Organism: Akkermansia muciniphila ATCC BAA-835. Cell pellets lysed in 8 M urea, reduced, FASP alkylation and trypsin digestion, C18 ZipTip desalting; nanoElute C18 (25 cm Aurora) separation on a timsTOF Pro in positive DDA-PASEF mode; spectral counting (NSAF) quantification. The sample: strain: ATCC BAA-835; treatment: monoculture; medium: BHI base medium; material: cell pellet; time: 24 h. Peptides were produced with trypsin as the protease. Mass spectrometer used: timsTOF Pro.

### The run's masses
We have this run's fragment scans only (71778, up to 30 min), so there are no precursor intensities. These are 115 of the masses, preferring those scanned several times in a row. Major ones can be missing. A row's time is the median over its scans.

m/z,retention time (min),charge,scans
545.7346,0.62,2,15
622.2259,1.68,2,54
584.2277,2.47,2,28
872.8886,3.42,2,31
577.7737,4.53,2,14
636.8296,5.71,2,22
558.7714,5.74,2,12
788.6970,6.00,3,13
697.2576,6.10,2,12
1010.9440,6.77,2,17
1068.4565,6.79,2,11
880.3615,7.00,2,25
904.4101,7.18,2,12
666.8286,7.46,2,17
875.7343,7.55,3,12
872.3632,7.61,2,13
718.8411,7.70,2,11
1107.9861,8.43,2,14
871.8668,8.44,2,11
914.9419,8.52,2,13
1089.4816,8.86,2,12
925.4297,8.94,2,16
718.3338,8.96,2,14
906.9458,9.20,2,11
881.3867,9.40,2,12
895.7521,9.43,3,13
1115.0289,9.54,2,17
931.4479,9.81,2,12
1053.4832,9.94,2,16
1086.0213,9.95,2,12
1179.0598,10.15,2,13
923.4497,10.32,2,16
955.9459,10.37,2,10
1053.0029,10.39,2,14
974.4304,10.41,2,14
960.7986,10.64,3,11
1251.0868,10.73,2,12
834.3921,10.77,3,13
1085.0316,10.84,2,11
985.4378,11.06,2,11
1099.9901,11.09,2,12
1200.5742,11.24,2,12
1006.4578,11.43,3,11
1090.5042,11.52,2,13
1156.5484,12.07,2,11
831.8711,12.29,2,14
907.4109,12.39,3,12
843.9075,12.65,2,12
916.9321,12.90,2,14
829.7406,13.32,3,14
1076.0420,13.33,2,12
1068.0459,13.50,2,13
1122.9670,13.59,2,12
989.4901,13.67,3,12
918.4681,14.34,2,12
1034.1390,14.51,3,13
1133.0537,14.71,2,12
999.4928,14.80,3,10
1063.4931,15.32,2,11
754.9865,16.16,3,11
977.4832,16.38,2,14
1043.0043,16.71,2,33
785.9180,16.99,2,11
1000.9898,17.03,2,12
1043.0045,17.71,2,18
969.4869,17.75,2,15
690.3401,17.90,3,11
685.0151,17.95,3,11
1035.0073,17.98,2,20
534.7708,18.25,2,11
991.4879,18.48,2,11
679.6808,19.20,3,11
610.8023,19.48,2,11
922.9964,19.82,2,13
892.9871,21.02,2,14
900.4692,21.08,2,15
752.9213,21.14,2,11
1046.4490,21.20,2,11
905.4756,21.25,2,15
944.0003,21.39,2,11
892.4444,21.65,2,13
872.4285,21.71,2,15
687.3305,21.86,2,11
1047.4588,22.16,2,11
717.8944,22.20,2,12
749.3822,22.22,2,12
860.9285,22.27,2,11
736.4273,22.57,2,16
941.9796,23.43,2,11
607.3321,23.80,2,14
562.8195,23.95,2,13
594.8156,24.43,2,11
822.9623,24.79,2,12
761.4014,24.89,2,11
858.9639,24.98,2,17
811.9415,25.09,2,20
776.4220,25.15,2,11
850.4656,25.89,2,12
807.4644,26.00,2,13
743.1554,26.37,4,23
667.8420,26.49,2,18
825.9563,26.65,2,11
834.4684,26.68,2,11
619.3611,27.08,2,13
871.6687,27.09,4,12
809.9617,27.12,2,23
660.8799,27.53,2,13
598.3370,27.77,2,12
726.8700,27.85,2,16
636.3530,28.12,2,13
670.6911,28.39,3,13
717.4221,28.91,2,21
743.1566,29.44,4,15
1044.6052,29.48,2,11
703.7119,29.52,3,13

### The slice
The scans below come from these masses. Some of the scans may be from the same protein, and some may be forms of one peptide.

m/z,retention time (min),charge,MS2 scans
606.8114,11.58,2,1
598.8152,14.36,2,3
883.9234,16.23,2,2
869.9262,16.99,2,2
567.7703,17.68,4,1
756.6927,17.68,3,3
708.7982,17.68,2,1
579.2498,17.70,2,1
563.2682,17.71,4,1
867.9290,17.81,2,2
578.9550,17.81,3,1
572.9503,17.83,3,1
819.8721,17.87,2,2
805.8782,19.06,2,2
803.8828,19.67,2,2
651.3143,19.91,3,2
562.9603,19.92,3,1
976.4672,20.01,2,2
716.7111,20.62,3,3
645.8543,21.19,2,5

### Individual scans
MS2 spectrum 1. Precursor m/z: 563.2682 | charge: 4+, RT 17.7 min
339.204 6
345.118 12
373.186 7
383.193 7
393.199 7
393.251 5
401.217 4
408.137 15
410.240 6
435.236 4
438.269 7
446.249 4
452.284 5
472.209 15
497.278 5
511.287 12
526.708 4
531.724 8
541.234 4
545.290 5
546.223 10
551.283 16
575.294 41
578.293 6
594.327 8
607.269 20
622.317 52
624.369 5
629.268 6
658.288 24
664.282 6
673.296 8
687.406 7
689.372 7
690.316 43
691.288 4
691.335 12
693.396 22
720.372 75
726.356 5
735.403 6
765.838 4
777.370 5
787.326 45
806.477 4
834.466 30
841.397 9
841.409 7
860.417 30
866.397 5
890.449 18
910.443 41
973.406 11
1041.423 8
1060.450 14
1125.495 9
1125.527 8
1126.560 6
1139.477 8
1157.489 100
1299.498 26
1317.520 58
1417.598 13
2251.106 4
Suggested sequence: (-18.01)-EVKPDAVIVC(+57.02)PSWEWHC(+57.02)R (fair)
Annotation:
339.204,b3
373.186,int IVC(+57.02)
383.193,int PDAV
472.209,y3
551.283,b5
622.317,b6
658.288,y4
787.326,y5
806.477,a8
834.466,b8
841.397,y13-H2O^2
973.406,y6
1060.450,y7
1125.527,precursor^2
1139.477,y8-H2O
1157.489,y8
1299.498,y9-H2O
1317.520,y9

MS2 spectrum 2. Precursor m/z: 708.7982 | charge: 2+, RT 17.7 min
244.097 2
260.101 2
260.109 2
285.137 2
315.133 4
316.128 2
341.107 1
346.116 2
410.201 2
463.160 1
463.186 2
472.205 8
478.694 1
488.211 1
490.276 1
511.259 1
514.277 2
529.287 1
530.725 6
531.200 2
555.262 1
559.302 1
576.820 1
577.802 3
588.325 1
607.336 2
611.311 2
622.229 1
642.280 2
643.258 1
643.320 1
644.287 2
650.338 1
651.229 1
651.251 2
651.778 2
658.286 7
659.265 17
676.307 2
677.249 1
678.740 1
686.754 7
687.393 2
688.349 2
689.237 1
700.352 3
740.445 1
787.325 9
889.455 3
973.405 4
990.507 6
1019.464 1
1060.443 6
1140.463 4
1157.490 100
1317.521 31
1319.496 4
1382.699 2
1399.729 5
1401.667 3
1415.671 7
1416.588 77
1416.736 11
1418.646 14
Suggested sequence: VC(+57.02)PSWEWHC(+57.02)R (firm)
Annotation:
260.109,b2
316.128,int WE
472.205,y3
478.694,y6-NH3^2
530.725,y7^2
531.200,int C(+57.02)PSW
658.286,y4
659.265,y9^2
787.325,y5
973.405,y6
1060.443,y7
1140.463,y8-NH3
1157.490,y8
1317.521,y9
1416.588,precursor

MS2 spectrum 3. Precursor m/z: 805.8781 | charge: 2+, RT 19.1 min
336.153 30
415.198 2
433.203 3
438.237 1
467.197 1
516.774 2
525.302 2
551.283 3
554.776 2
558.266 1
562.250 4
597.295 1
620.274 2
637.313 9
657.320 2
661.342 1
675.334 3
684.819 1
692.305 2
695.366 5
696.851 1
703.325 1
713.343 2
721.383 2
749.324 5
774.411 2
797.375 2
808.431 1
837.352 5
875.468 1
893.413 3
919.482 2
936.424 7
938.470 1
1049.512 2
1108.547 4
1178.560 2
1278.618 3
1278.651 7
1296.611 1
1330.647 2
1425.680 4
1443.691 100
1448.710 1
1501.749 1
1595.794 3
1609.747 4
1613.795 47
Suggested sequence: ELW(+3.99)EIVDTSEETR (tentative)
Annotation:
415.198,b3-H2O
433.203,b3
562.250,b4
657.320,b5-H2O
675.334,b5
684.819,y11^2
774.411,b6
797.375,precursor-NH3^2
837.352,y7
936.424,y8
1049.512,y9
1178.560,y10

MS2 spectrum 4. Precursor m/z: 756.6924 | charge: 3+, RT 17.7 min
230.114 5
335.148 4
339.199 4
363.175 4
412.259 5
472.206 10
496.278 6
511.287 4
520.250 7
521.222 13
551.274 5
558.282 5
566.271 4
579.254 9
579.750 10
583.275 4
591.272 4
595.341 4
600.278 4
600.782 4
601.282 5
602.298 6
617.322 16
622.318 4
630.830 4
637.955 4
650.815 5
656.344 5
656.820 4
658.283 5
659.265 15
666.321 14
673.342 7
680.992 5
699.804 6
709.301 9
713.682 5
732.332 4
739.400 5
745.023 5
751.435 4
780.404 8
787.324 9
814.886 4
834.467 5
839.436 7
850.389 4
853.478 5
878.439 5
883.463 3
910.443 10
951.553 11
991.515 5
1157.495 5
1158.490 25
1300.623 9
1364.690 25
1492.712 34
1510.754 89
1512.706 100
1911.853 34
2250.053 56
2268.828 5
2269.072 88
Against scan 2, the neutral mass is about 851.47 Da heavier. Recurring here: that scan's y3, y4, y5, y8 and y9^2.
Suggested sequence: EVKPDAVIVC(+57.02)PSWEWHC(+57.02)R (firm)
Annotation:
335.148,y2
339.199,b3-H2O
472.206,y3
551.274,b5-H2O
579.254,y8^2
579.750,y8^2 13C
622.318,b6-H2O
637.955,y15^3
658.283,y4
659.265,y9^2
699.804,y10-H2O^2
713.682,y17^3
739.400,b7
787.324,y5
814.886,y12^2
834.467,b8-H2O
850.389,y13^2
951.553,b9
1157.495,y8
1911.853,y15

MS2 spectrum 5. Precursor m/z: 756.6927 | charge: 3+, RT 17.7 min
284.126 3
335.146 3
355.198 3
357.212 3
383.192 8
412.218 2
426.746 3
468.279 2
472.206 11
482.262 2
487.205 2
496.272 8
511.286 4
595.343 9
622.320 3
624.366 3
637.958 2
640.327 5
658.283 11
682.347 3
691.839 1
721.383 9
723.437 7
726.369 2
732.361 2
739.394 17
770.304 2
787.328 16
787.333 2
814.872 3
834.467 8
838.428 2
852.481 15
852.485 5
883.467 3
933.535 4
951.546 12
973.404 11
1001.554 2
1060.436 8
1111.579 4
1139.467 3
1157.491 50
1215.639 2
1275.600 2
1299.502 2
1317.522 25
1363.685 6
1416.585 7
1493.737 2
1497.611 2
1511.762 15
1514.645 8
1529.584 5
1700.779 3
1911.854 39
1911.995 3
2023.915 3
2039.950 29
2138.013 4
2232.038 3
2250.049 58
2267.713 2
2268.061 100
Same precursor as scan 4 and at about the same time. The peaks in common include scan 4's y2, y3, y4, y5, y8, y12^2, y15 and y15^3.
Suggested sequence: EVKPDAVIVC(+57.02)PSWEWHC(+57.02)R (firm)
Annotation:
335.146,y2
357.212,b3
383.192,int PDAV
412.218,int KPDA
426.746,b8^2
472.206,y3
487.205,y6^2
496.272,int PDAVI
595.343,int PDAVIV
622.320,b6-H2O
637.958,y15^3
640.327,b6
658.283,y4
721.383,b7-H2O
732.361,b13-H2O^2
739.394,b7
770.304,y5-NH3
787.328,y5
814.872,y12^2
834.467,b8-H2O
852.481,b8
933.535,b9-H2O
951.546,b9
973.404,y6
1060.436,y7
1111.579,b10
1157.491,y8
1299.502,y9-H2O
1317.522,y9
1416.585,y10
1911.854,y15
2039.950,y16
2268.061,precursor

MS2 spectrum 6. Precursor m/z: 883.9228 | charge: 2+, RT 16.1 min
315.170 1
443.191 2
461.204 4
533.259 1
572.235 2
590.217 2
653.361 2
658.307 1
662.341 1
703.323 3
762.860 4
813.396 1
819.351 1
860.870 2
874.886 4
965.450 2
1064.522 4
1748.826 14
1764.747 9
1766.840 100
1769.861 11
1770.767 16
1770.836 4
Suggested sequence: ELW(+31.99)EIVDTSEETRK (tentative)
Annotation:
443.191,b3-H2O
461.204,b3
572.235,b4-H2O
662.341,y5
703.323,b5
762.860,y12^2
965.450,y8
1064.522,y9
1766.840,precursor

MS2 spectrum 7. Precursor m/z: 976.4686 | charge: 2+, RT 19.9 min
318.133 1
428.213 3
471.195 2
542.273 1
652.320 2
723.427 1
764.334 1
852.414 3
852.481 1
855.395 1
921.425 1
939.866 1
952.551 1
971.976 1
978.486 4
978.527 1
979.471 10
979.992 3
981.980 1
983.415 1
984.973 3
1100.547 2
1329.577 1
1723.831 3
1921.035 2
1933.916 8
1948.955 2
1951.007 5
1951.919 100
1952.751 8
Compared with scan 5, the neutral mass is about 316.13 Da lighter. Recurring here: that scan's b8. Shifted by that mass: scan 5's y5 to 471.195 (y3 here), y16 to 1723.831 (y14 here).
Suggested sequence: EVKPDAVIVC(+57.02)PSWEWH (tentative)
Annotation:
471.195,y3
852.481,b8
1723.831,y14

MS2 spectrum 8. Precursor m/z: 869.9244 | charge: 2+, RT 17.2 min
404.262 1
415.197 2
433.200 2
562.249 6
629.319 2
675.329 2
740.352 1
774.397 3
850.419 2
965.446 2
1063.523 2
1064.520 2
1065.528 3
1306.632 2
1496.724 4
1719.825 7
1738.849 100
Suggested sequence: ELW(+3.99)EIVDTSEETRK (good)
Annotation:
404.262,y3
415.197,b3-H2O
433.200,b3
562.249,b4
675.329,b5
740.352,y12-NH3^2
774.397,b6
850.419,y7
965.446,y8
1064.520,y9
1065.528,y9 13C
1306.632,y11
1496.724,y12

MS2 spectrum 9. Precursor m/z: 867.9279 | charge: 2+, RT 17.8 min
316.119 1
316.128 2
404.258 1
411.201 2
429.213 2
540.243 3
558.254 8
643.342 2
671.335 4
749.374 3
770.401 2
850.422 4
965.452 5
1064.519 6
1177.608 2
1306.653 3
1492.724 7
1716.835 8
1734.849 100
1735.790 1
Compared with scan 8, the neutral mass is about 3.99 Da lighter. The peaks in common include that scan's y3, y7, y8, y9 and y11. Moved by the same mass: that scan's b3 to 429.213, b4 to 558.254, b5 to 671.335, b6 to 770.401, y12 to 1492.724.
Suggested sequence: ELWEIVDTSEETRK (firm)
Annotation:
404.258,y3
411.201,b3-H2O
429.213,b3
540.243,b4-H2O
558.254,b4
643.342,a5
671.335,b5
749.374,y6
770.401,b6
850.422,y7
965.452,y8
1064.519,y9
1177.608,y10
1306.653,y11
1492.724,y12
1734.849,precursor

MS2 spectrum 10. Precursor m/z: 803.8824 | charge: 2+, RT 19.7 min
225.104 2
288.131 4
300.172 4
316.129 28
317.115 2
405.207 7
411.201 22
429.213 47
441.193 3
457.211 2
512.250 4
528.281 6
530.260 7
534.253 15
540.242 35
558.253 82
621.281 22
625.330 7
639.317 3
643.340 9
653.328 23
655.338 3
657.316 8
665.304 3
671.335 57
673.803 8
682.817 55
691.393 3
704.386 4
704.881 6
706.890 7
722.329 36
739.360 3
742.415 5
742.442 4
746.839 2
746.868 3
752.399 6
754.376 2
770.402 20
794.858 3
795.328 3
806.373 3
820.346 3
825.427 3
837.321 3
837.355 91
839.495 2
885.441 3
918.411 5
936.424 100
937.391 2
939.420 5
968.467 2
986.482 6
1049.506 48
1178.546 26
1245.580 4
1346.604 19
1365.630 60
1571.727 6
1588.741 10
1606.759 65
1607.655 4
Against scan 9, this peptide measures about 128.09 Da lighter. The peaks in common include scan 9's b3, b4, b5 and b6. Moved by the same mass: scan 9's y6 to 621.281 (y5 here), y7 to 722.329 (y6 here), y8 to 837.355 (y7 here), y9 to 936.424 (y8 here), y10 to 1049.506 (y9 here).
Suggested sequence: ELWEIVDTSEETR (firm)
Annotation:
288.131,int WE-CO
300.172,int LW
316.129,int WE
405.207,y3
411.201,b3-H2O
429.213,b3
528.281,int WEIV
530.260,a4
534.253,y4
540.242,b4-H2O
558.253,b4
621.281,y5
643.340,a5
653.328,b5-H2O
671.335,b5
682.817,y11^2
722.329,y6
739.360,y12^2
742.415,a6
752.399,b6-H2O
770.402,b6
837.355,y7
918.411,y8-H2O
936.424,y8
968.467,b8-H2O
986.482,b8
1049.506,y9
1178.546,y10
1606.759,precursor

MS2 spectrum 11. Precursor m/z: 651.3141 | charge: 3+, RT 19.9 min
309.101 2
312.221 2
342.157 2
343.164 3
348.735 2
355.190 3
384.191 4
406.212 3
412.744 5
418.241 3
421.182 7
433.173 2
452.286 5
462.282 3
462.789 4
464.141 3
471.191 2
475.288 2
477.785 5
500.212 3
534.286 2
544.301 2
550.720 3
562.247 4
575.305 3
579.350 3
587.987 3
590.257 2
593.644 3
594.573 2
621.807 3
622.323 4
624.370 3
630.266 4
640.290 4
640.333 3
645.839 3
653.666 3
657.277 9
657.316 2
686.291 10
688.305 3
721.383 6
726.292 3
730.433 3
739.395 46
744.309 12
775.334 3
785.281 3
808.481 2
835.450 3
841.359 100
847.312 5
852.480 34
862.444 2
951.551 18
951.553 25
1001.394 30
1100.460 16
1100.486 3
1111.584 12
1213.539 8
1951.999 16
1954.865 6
Against scan 4, the neutral mass is about 316.13 Da lighter. Shared peaks include that scan's b7 and b9. Moved by the same mass, divided by the ion's charge: that scan's y4 to 342.157 (y2 here), y5 to 471.191 (y3 here), y8 to 841.359 (y6 here), y8^2 to 421.182 (y6^2 here).
Suggested sequence: EVKPDAVIVC(+57.02)PSWEWH (firm)
Annotation:
342.157,y2
421.182,y6^2
471.191,y3
500.212,int PSWE
622.323,b6-H2O
640.333,b6
657.277,y4
686.291,int PSWEW
721.383,b7-H2O
726.292,y5-H2O
739.395,b7
744.309,y5
835.450,b8-NH3
841.359,y6
852.480,b8
951.551,b9
1001.394,y7
1100.460,y8
1111.584,b10
1213.539,y9

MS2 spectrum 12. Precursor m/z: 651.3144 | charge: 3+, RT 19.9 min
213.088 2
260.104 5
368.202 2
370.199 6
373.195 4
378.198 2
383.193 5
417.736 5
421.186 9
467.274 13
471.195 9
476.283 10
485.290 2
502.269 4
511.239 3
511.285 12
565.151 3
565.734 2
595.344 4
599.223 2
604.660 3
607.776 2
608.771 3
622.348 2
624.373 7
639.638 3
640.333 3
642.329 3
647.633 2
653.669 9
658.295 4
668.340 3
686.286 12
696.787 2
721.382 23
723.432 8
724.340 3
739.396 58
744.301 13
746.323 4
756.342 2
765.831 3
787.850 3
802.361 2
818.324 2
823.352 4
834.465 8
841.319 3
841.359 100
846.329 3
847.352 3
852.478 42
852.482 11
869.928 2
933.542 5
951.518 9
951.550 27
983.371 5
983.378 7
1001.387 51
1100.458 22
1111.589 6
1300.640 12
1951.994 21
The same precursor as scan 11 and at about the same time. Recurring here: scan 11's b9, b10, y3, y5, y6, y6^2, y7 and y8.
Suggested sequence: EVKPDAVIVC(+57.02)PSWEWH (good)
Annotation:
213.088,int PD
260.104,int VC(+57.02)
370.199,b7^2
383.193,int PDAV
417.736,b8-H2O^2
421.186,y6^2
467.274,b9-H2O^2
471.195,y3
476.283,b9^2
595.344,int PDAVIV
640.333,b6
721.382,b7-H2O
739.396,b7
744.301,y5
823.352,y6-H2O
834.465,b8-H2O
841.359,y6
852.482,b8
933.542,b9-H2O
951.550,b9
983.378,y7-H2O
1001.387,y7
1100.458,y8
1111.589,b10

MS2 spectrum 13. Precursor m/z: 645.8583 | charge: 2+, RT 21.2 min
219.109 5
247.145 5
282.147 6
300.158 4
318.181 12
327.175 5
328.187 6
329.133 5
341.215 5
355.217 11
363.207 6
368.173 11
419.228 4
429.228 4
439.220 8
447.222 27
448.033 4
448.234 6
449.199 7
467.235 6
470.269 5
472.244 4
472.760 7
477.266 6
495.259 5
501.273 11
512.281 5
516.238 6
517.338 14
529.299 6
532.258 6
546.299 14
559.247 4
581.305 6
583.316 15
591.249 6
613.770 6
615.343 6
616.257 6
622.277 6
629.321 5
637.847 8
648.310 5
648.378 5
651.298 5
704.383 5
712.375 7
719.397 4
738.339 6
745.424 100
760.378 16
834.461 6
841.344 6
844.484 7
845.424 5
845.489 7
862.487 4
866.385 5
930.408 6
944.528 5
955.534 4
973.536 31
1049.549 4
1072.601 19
Suggested sequence: AFVEVPMAVSIK (firm)
Annotation:
219.109,b2
247.145,int FV
318.181,b3
328.187,int VEV
419.228,a4
447.222,b4
517.338,y5
546.299,b5
648.378,y6
745.424,y7
844.484,y8
845.424,b8
845.489,y8 13C
955.534,y9-H2O
973.536,y9
1072.601,y10

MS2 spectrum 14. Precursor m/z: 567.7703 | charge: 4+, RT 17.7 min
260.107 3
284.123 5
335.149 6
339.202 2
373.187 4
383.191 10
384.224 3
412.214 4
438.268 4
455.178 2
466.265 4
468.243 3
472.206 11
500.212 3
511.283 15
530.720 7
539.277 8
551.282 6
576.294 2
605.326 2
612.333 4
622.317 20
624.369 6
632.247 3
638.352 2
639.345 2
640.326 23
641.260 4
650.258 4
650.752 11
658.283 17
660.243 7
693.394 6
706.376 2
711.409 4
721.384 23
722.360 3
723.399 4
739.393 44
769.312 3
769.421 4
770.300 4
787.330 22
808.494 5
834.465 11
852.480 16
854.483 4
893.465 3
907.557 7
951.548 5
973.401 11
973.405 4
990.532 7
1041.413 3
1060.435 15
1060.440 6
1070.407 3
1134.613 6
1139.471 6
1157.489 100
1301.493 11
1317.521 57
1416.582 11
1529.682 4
Same neutral mass as scan 4, in a different charge state and at about the same time. The peaks in common include that scan's b7, b9, y2, y3, y4, y5 and y8.
Suggested sequence: EVKPDAVIVC(+57.02)PSWEWHC(+57.02)R (firm)
Annotation:
260.107,int VC(+57.02)
284.123,int PDA
335.149,y2
339.202,b3-H2O
373.187,int IVC(+57.02)
383.191,int PDAV
412.214,int KPDA
455.178,y3-NH3
472.206,y3
500.212,int PSWE
530.720,y7^2
551.282,b5-H2O
612.333,a6
622.317,b6-H2O
640.326,b6
641.260,y4-NH3
650.258,y9-H2O^2
650.752,y9-NH3^2
658.283,y4
721.384,b7-H2O
722.360,b7-NH3
739.393,b7
769.312,y5-H2O
770.300,y5-NH3
787.330,y5
834.465,b8-H2O
852.480,b8
951.548,b9
973.405,y6
1060.440,y7
1139.471,y8-H2O
1157.489,y8
1317.521,y9
1416.582,y10
1529.682,y11

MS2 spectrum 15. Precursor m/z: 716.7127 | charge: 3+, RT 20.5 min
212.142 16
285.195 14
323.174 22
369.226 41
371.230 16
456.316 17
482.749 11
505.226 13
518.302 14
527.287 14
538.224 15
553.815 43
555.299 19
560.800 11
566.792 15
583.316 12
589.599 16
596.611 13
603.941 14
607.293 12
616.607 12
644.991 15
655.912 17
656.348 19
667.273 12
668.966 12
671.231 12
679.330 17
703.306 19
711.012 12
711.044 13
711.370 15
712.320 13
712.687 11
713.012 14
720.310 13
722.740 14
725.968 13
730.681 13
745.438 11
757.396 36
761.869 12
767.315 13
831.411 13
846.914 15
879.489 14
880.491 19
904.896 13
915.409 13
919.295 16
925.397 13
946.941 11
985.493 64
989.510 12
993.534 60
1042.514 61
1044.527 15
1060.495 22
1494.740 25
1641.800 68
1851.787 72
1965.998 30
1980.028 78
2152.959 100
Suggested sequence: KITIPDPNNIGPMTTWPPR (firm)
Annotation:
369.226,y3
456.316,b4
538.224,int PDPNN
553.815,b10^2
555.299,y4
656.348,y5
711.044,precursor-NH3^3
757.396,y6
846.914,y15^2
879.489,b8
985.493,y8
993.534,b9
1042.514,y9

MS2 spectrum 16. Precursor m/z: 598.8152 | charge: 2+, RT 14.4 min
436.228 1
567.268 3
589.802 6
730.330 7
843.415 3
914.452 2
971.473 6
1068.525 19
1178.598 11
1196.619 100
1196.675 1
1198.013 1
Suggested sequence: KPGAIYMGGFR (firm)
Annotation:
436.228,y4
567.268,y5
589.802,precursor-H2O^2
730.330,y6
843.415,y7
914.452,y8
971.473,y9
1068.525,y10
1196.619,precursor

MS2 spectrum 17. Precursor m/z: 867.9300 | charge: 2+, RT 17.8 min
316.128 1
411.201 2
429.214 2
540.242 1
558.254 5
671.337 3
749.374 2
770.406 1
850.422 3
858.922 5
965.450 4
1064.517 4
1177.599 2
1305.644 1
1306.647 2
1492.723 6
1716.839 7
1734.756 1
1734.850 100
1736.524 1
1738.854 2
Same precursor as scan 9 and at about the same time. Shared peaks include that scan's b6, y6, y7, y8, y9, y10, y11 and y12.
Suggested sequence: ELWEIVDTSEETRK (firm)
Annotation:
411.201,b3-H2O
429.214,b3
540.242,b4-H2O
558.254,b4
671.337,b5
749.374,y6
770.406,b6
850.422,y7
858.922,precursor-H2O^2
965.450,y8
1064.517,y9
1177.599,y10
1306.647,y11
1492.723,y12
1734.850,precursor

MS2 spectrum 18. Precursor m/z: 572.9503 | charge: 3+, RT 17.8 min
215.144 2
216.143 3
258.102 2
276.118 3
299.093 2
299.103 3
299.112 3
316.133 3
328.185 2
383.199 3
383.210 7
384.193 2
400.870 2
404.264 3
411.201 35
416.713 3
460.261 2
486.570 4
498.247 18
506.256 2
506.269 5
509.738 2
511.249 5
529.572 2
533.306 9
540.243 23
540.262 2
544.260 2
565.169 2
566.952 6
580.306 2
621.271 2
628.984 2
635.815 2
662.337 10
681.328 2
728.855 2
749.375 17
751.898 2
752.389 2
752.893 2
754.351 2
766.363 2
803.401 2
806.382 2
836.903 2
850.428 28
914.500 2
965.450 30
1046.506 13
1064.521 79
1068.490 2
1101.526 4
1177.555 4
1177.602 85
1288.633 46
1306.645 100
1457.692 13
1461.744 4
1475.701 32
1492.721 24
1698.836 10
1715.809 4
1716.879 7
Relative to scan 9, this peptide measures about 18.01 Da lighter. Recurring here: that scan's y3, y6, y7, y8, y9, y10, y11 and y12. Moved by the same mass: that scan's b3 to 411.201, b4 to 540.243, b6 to 752.389.
Suggested sequence: (-18.01)-ELWEIVDTSEETRK (good)
Annotation:
328.185,int IVD
383.210,a3
404.264,y3
411.201,b3
416.713,y7-H2O^2
498.247,y12^3
533.306,y4
540.243,b4
566.952,precursor-H2O^3
580.306,y10-H2O^2
662.337,y5
749.375,y6
752.389,b6
803.401,y13^2
850.428,y7
965.450,y8
1046.506,y9-H2O
1064.521,y9
1177.602,y10
1288.633,y11-H2O
1306.645,y11
1475.701,y12-NH3
1492.721,y12

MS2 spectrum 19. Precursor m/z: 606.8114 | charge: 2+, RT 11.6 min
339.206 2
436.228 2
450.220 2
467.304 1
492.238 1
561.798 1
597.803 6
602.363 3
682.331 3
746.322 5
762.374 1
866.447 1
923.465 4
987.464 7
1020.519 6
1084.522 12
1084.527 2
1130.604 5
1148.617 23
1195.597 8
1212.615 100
Against scan 16, this peptide measures about 15.99 Da heavier. The peaks in common include scan 16's y4. Moved by the same mass: scan 16's y6 to 746.322, y9 to 987.464, y10 to 1084.527.
Suggested sequence: KPGAIYM(+15.99)GGFR (good)
Annotation:
436.228,y4
467.304,b5
597.803,precursor-H2O^2
682.331,y6-CH4SO
746.322,y6
866.447,y8-CH4SO
923.465,y9-CH4SO
987.464,y9
1020.519,y10-CH4SO
1084.527,y10
1212.615,precursor

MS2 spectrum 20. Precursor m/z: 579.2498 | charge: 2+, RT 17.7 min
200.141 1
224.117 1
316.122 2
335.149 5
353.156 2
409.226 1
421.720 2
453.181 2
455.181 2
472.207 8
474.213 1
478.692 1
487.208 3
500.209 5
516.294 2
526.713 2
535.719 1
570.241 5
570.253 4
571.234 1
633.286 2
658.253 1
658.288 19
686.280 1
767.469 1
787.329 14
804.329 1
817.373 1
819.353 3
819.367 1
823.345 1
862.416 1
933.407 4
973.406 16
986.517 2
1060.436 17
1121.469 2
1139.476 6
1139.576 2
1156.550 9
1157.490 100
Compared with scan 2, this peptide measures about 259.10 Da lighter. Recurring here: scan 2's y3, y4, y5, y6 and y7.
Suggested sequence: PSWEWHC(+57.02)R (firm)
Annotation:
335.149,y2
353.156,b3-H2O
455.181,y3-NH3
472.207,y3
478.692,y6-NH3^2
487.208,y6^2
500.209,b4
570.241,precursor-H2O^2
658.288,y4
787.329,y5
823.345,b6
973.406,y6
1060.436,y7
1157.490,precursor

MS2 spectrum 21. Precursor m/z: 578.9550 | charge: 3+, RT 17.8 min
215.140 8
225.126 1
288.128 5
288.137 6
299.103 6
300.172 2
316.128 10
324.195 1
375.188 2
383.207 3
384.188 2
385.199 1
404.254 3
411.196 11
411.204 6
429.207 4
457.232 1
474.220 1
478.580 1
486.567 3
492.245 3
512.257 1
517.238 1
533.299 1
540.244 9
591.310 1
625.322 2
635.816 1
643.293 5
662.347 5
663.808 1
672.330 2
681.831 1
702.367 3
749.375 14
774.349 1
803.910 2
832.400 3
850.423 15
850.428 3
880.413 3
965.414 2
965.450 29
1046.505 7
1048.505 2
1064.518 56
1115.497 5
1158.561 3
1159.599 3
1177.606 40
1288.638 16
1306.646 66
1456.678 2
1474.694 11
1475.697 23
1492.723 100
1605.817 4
The same neutral mass as scan 9, in a different charge state and at about the same time. Recurring here: that scan's y3, y6, y7, y8, y9, y10, y11 and y12.
Suggested sequence: ELWEIVDTSEETRK (firm)
Annotation:
215.140,a2
225.126,b2-H2O
300.172,int LW
316.128,int WE
375.188,y6^2
404.254,y3
411.204,b3-H2O
429.207,b3
474.220,y8-H2O^2
533.299,y4
540.244,b4-H2O
662.347,y5
749.375,y6
832.400,y7-H2O
850.428,y7
965.450,y8
1046.505,y9-H2O
1064.518,y9
1159.599,y10-H2O
1177.606,y10
1288.638,y11-H2O
1306.646,y11
1474.694,y12-H2O
1475.697,y12-NH3
1492.723,y12
1605.817,y13

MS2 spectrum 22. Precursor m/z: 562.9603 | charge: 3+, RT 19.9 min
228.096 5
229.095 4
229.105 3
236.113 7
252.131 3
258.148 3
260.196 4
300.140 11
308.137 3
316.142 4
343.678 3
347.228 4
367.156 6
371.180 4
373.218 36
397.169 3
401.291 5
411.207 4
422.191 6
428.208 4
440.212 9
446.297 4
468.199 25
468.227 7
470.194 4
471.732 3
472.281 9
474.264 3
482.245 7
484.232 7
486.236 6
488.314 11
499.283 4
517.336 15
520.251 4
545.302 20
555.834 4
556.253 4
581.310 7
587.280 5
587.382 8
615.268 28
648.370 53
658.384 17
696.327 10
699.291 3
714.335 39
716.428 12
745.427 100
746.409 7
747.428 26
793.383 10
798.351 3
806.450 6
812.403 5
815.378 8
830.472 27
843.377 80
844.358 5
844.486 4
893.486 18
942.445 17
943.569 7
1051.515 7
Against scan 13, this peptide measures about 396.16 Da heavier. Recurring here: scan 13's y5, y6, y7 and y8. Moved by the same mass: that scan's b2 to 615.268 (b6 here), b3 to 714.335 (b7 here), b4 to 843.377 (b8 here), b5 to 942.445 (b9 here).
Suggested sequence: MGAHAFVEVPMAVSIK (firm)
Annotation:
260.196,y2
308.137,b6^2
347.228,y3
373.218,y7^2
397.169,b4
422.191,b8^2
446.297,y4
468.199,b5
471.732,b9^2
486.236,int PMAVS
517.336,y5
520.251,b10^2
615.268,b6
648.370,y6
696.327,b7-H2O
714.335,b7
745.427,y7
815.378,a8
843.377,b8
844.486,y8
942.445,b9

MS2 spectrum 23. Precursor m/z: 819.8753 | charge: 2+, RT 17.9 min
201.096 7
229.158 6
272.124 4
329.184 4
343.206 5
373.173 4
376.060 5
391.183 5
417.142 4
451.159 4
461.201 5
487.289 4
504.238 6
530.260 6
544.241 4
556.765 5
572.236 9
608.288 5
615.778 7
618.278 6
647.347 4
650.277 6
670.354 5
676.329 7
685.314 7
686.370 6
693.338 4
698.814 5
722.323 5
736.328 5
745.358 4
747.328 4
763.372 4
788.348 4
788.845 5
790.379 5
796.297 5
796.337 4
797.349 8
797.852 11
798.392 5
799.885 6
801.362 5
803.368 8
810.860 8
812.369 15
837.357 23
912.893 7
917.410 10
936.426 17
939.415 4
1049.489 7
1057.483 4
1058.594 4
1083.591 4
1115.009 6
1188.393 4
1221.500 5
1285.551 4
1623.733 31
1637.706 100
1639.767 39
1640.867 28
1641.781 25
Suggested sequence: ELW(+31.99)EIVDTSEETR (tentative)
Annotation:
461.201,b3
572.236,b4-H2O
685.314,b5-H2O
698.814,y11^2
722.323,y6
810.860,precursor-H2O^2
837.357,y7
936.426,y8

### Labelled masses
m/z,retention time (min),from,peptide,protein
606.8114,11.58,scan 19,KPGAIYM(+15.99)GGFR,Amuc_0017
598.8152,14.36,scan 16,KPGAIYMGGFR,Amuc_0017
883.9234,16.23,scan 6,ELW(+31.99)EIVDTSEETRK (only a guess),"Amuc_0017, if the peptide is right"
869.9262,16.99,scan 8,ELW(+3.99)EIVDTSEETRK,Amuc_0017
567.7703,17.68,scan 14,EVKPDAVIVC(+57.02)PSWEWHC(+57.02)R,Amuc_0017
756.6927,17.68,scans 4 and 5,EVKPDAVIVC(+57.02)PSWEWHC(+57.02)R,Amuc_0017
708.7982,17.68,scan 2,VC(+57.02)PSWEWHC(+57.02)R,Amuc_0017
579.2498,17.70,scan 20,PSWEWHC(+57.02)R,Amuc_0017
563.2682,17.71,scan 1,(-18.01)-EVKPDAVIVC(+57.02)PSWEWHC(+57.02)R (uncertain),"Amuc_0017, if the peptide is right"
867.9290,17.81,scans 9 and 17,ELWEIVDTSEETRK,Amuc_0017
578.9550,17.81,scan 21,ELWEIVDTSEETRK,Amuc_0017
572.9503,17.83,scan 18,(-18.01)-ELWEIVDTSEETRK,Amuc_0017
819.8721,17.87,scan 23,ELW(+31.99)EIVDTSEETR (only a guess),"Amuc_0017, if the peptide is right"
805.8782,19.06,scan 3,ELW(+3.99)EIVDTSEETR (only a guess),"Amuc_0017, if the peptide is right"
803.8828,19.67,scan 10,ELWEIVDTSEETR,Amuc_0017
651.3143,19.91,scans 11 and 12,EVKPDAVIVC(+57.02)PSWEWH,Amuc_0017
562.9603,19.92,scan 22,MGAHAFVEVPMAVSIK,Amuc_0017
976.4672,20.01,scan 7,EVKPDAVIVC(+57.02)PSWEWH (uncertain),"Amuc_0017, if the peptide is right"
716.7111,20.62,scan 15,KITIPDPNNIGPMTTWPPR,Amuc_0017
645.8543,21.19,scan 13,AFVEVPMAVSIK,Amuc_0017

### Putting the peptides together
- Scans 2, 4, 5, 8, 9, 10, 11, 12, 13, 14, 15, 16, 17, 18, 19, 20, 21 and 22: 10 peptides of Glycosyl hydrolase family 109 protein 1 (Amuc_0017, B2UL75). These scans cover residues 39-68, 143-160 and 168-197 of its 481 residues. Scans 1, 3, 6, 7 and 23 may belong here too.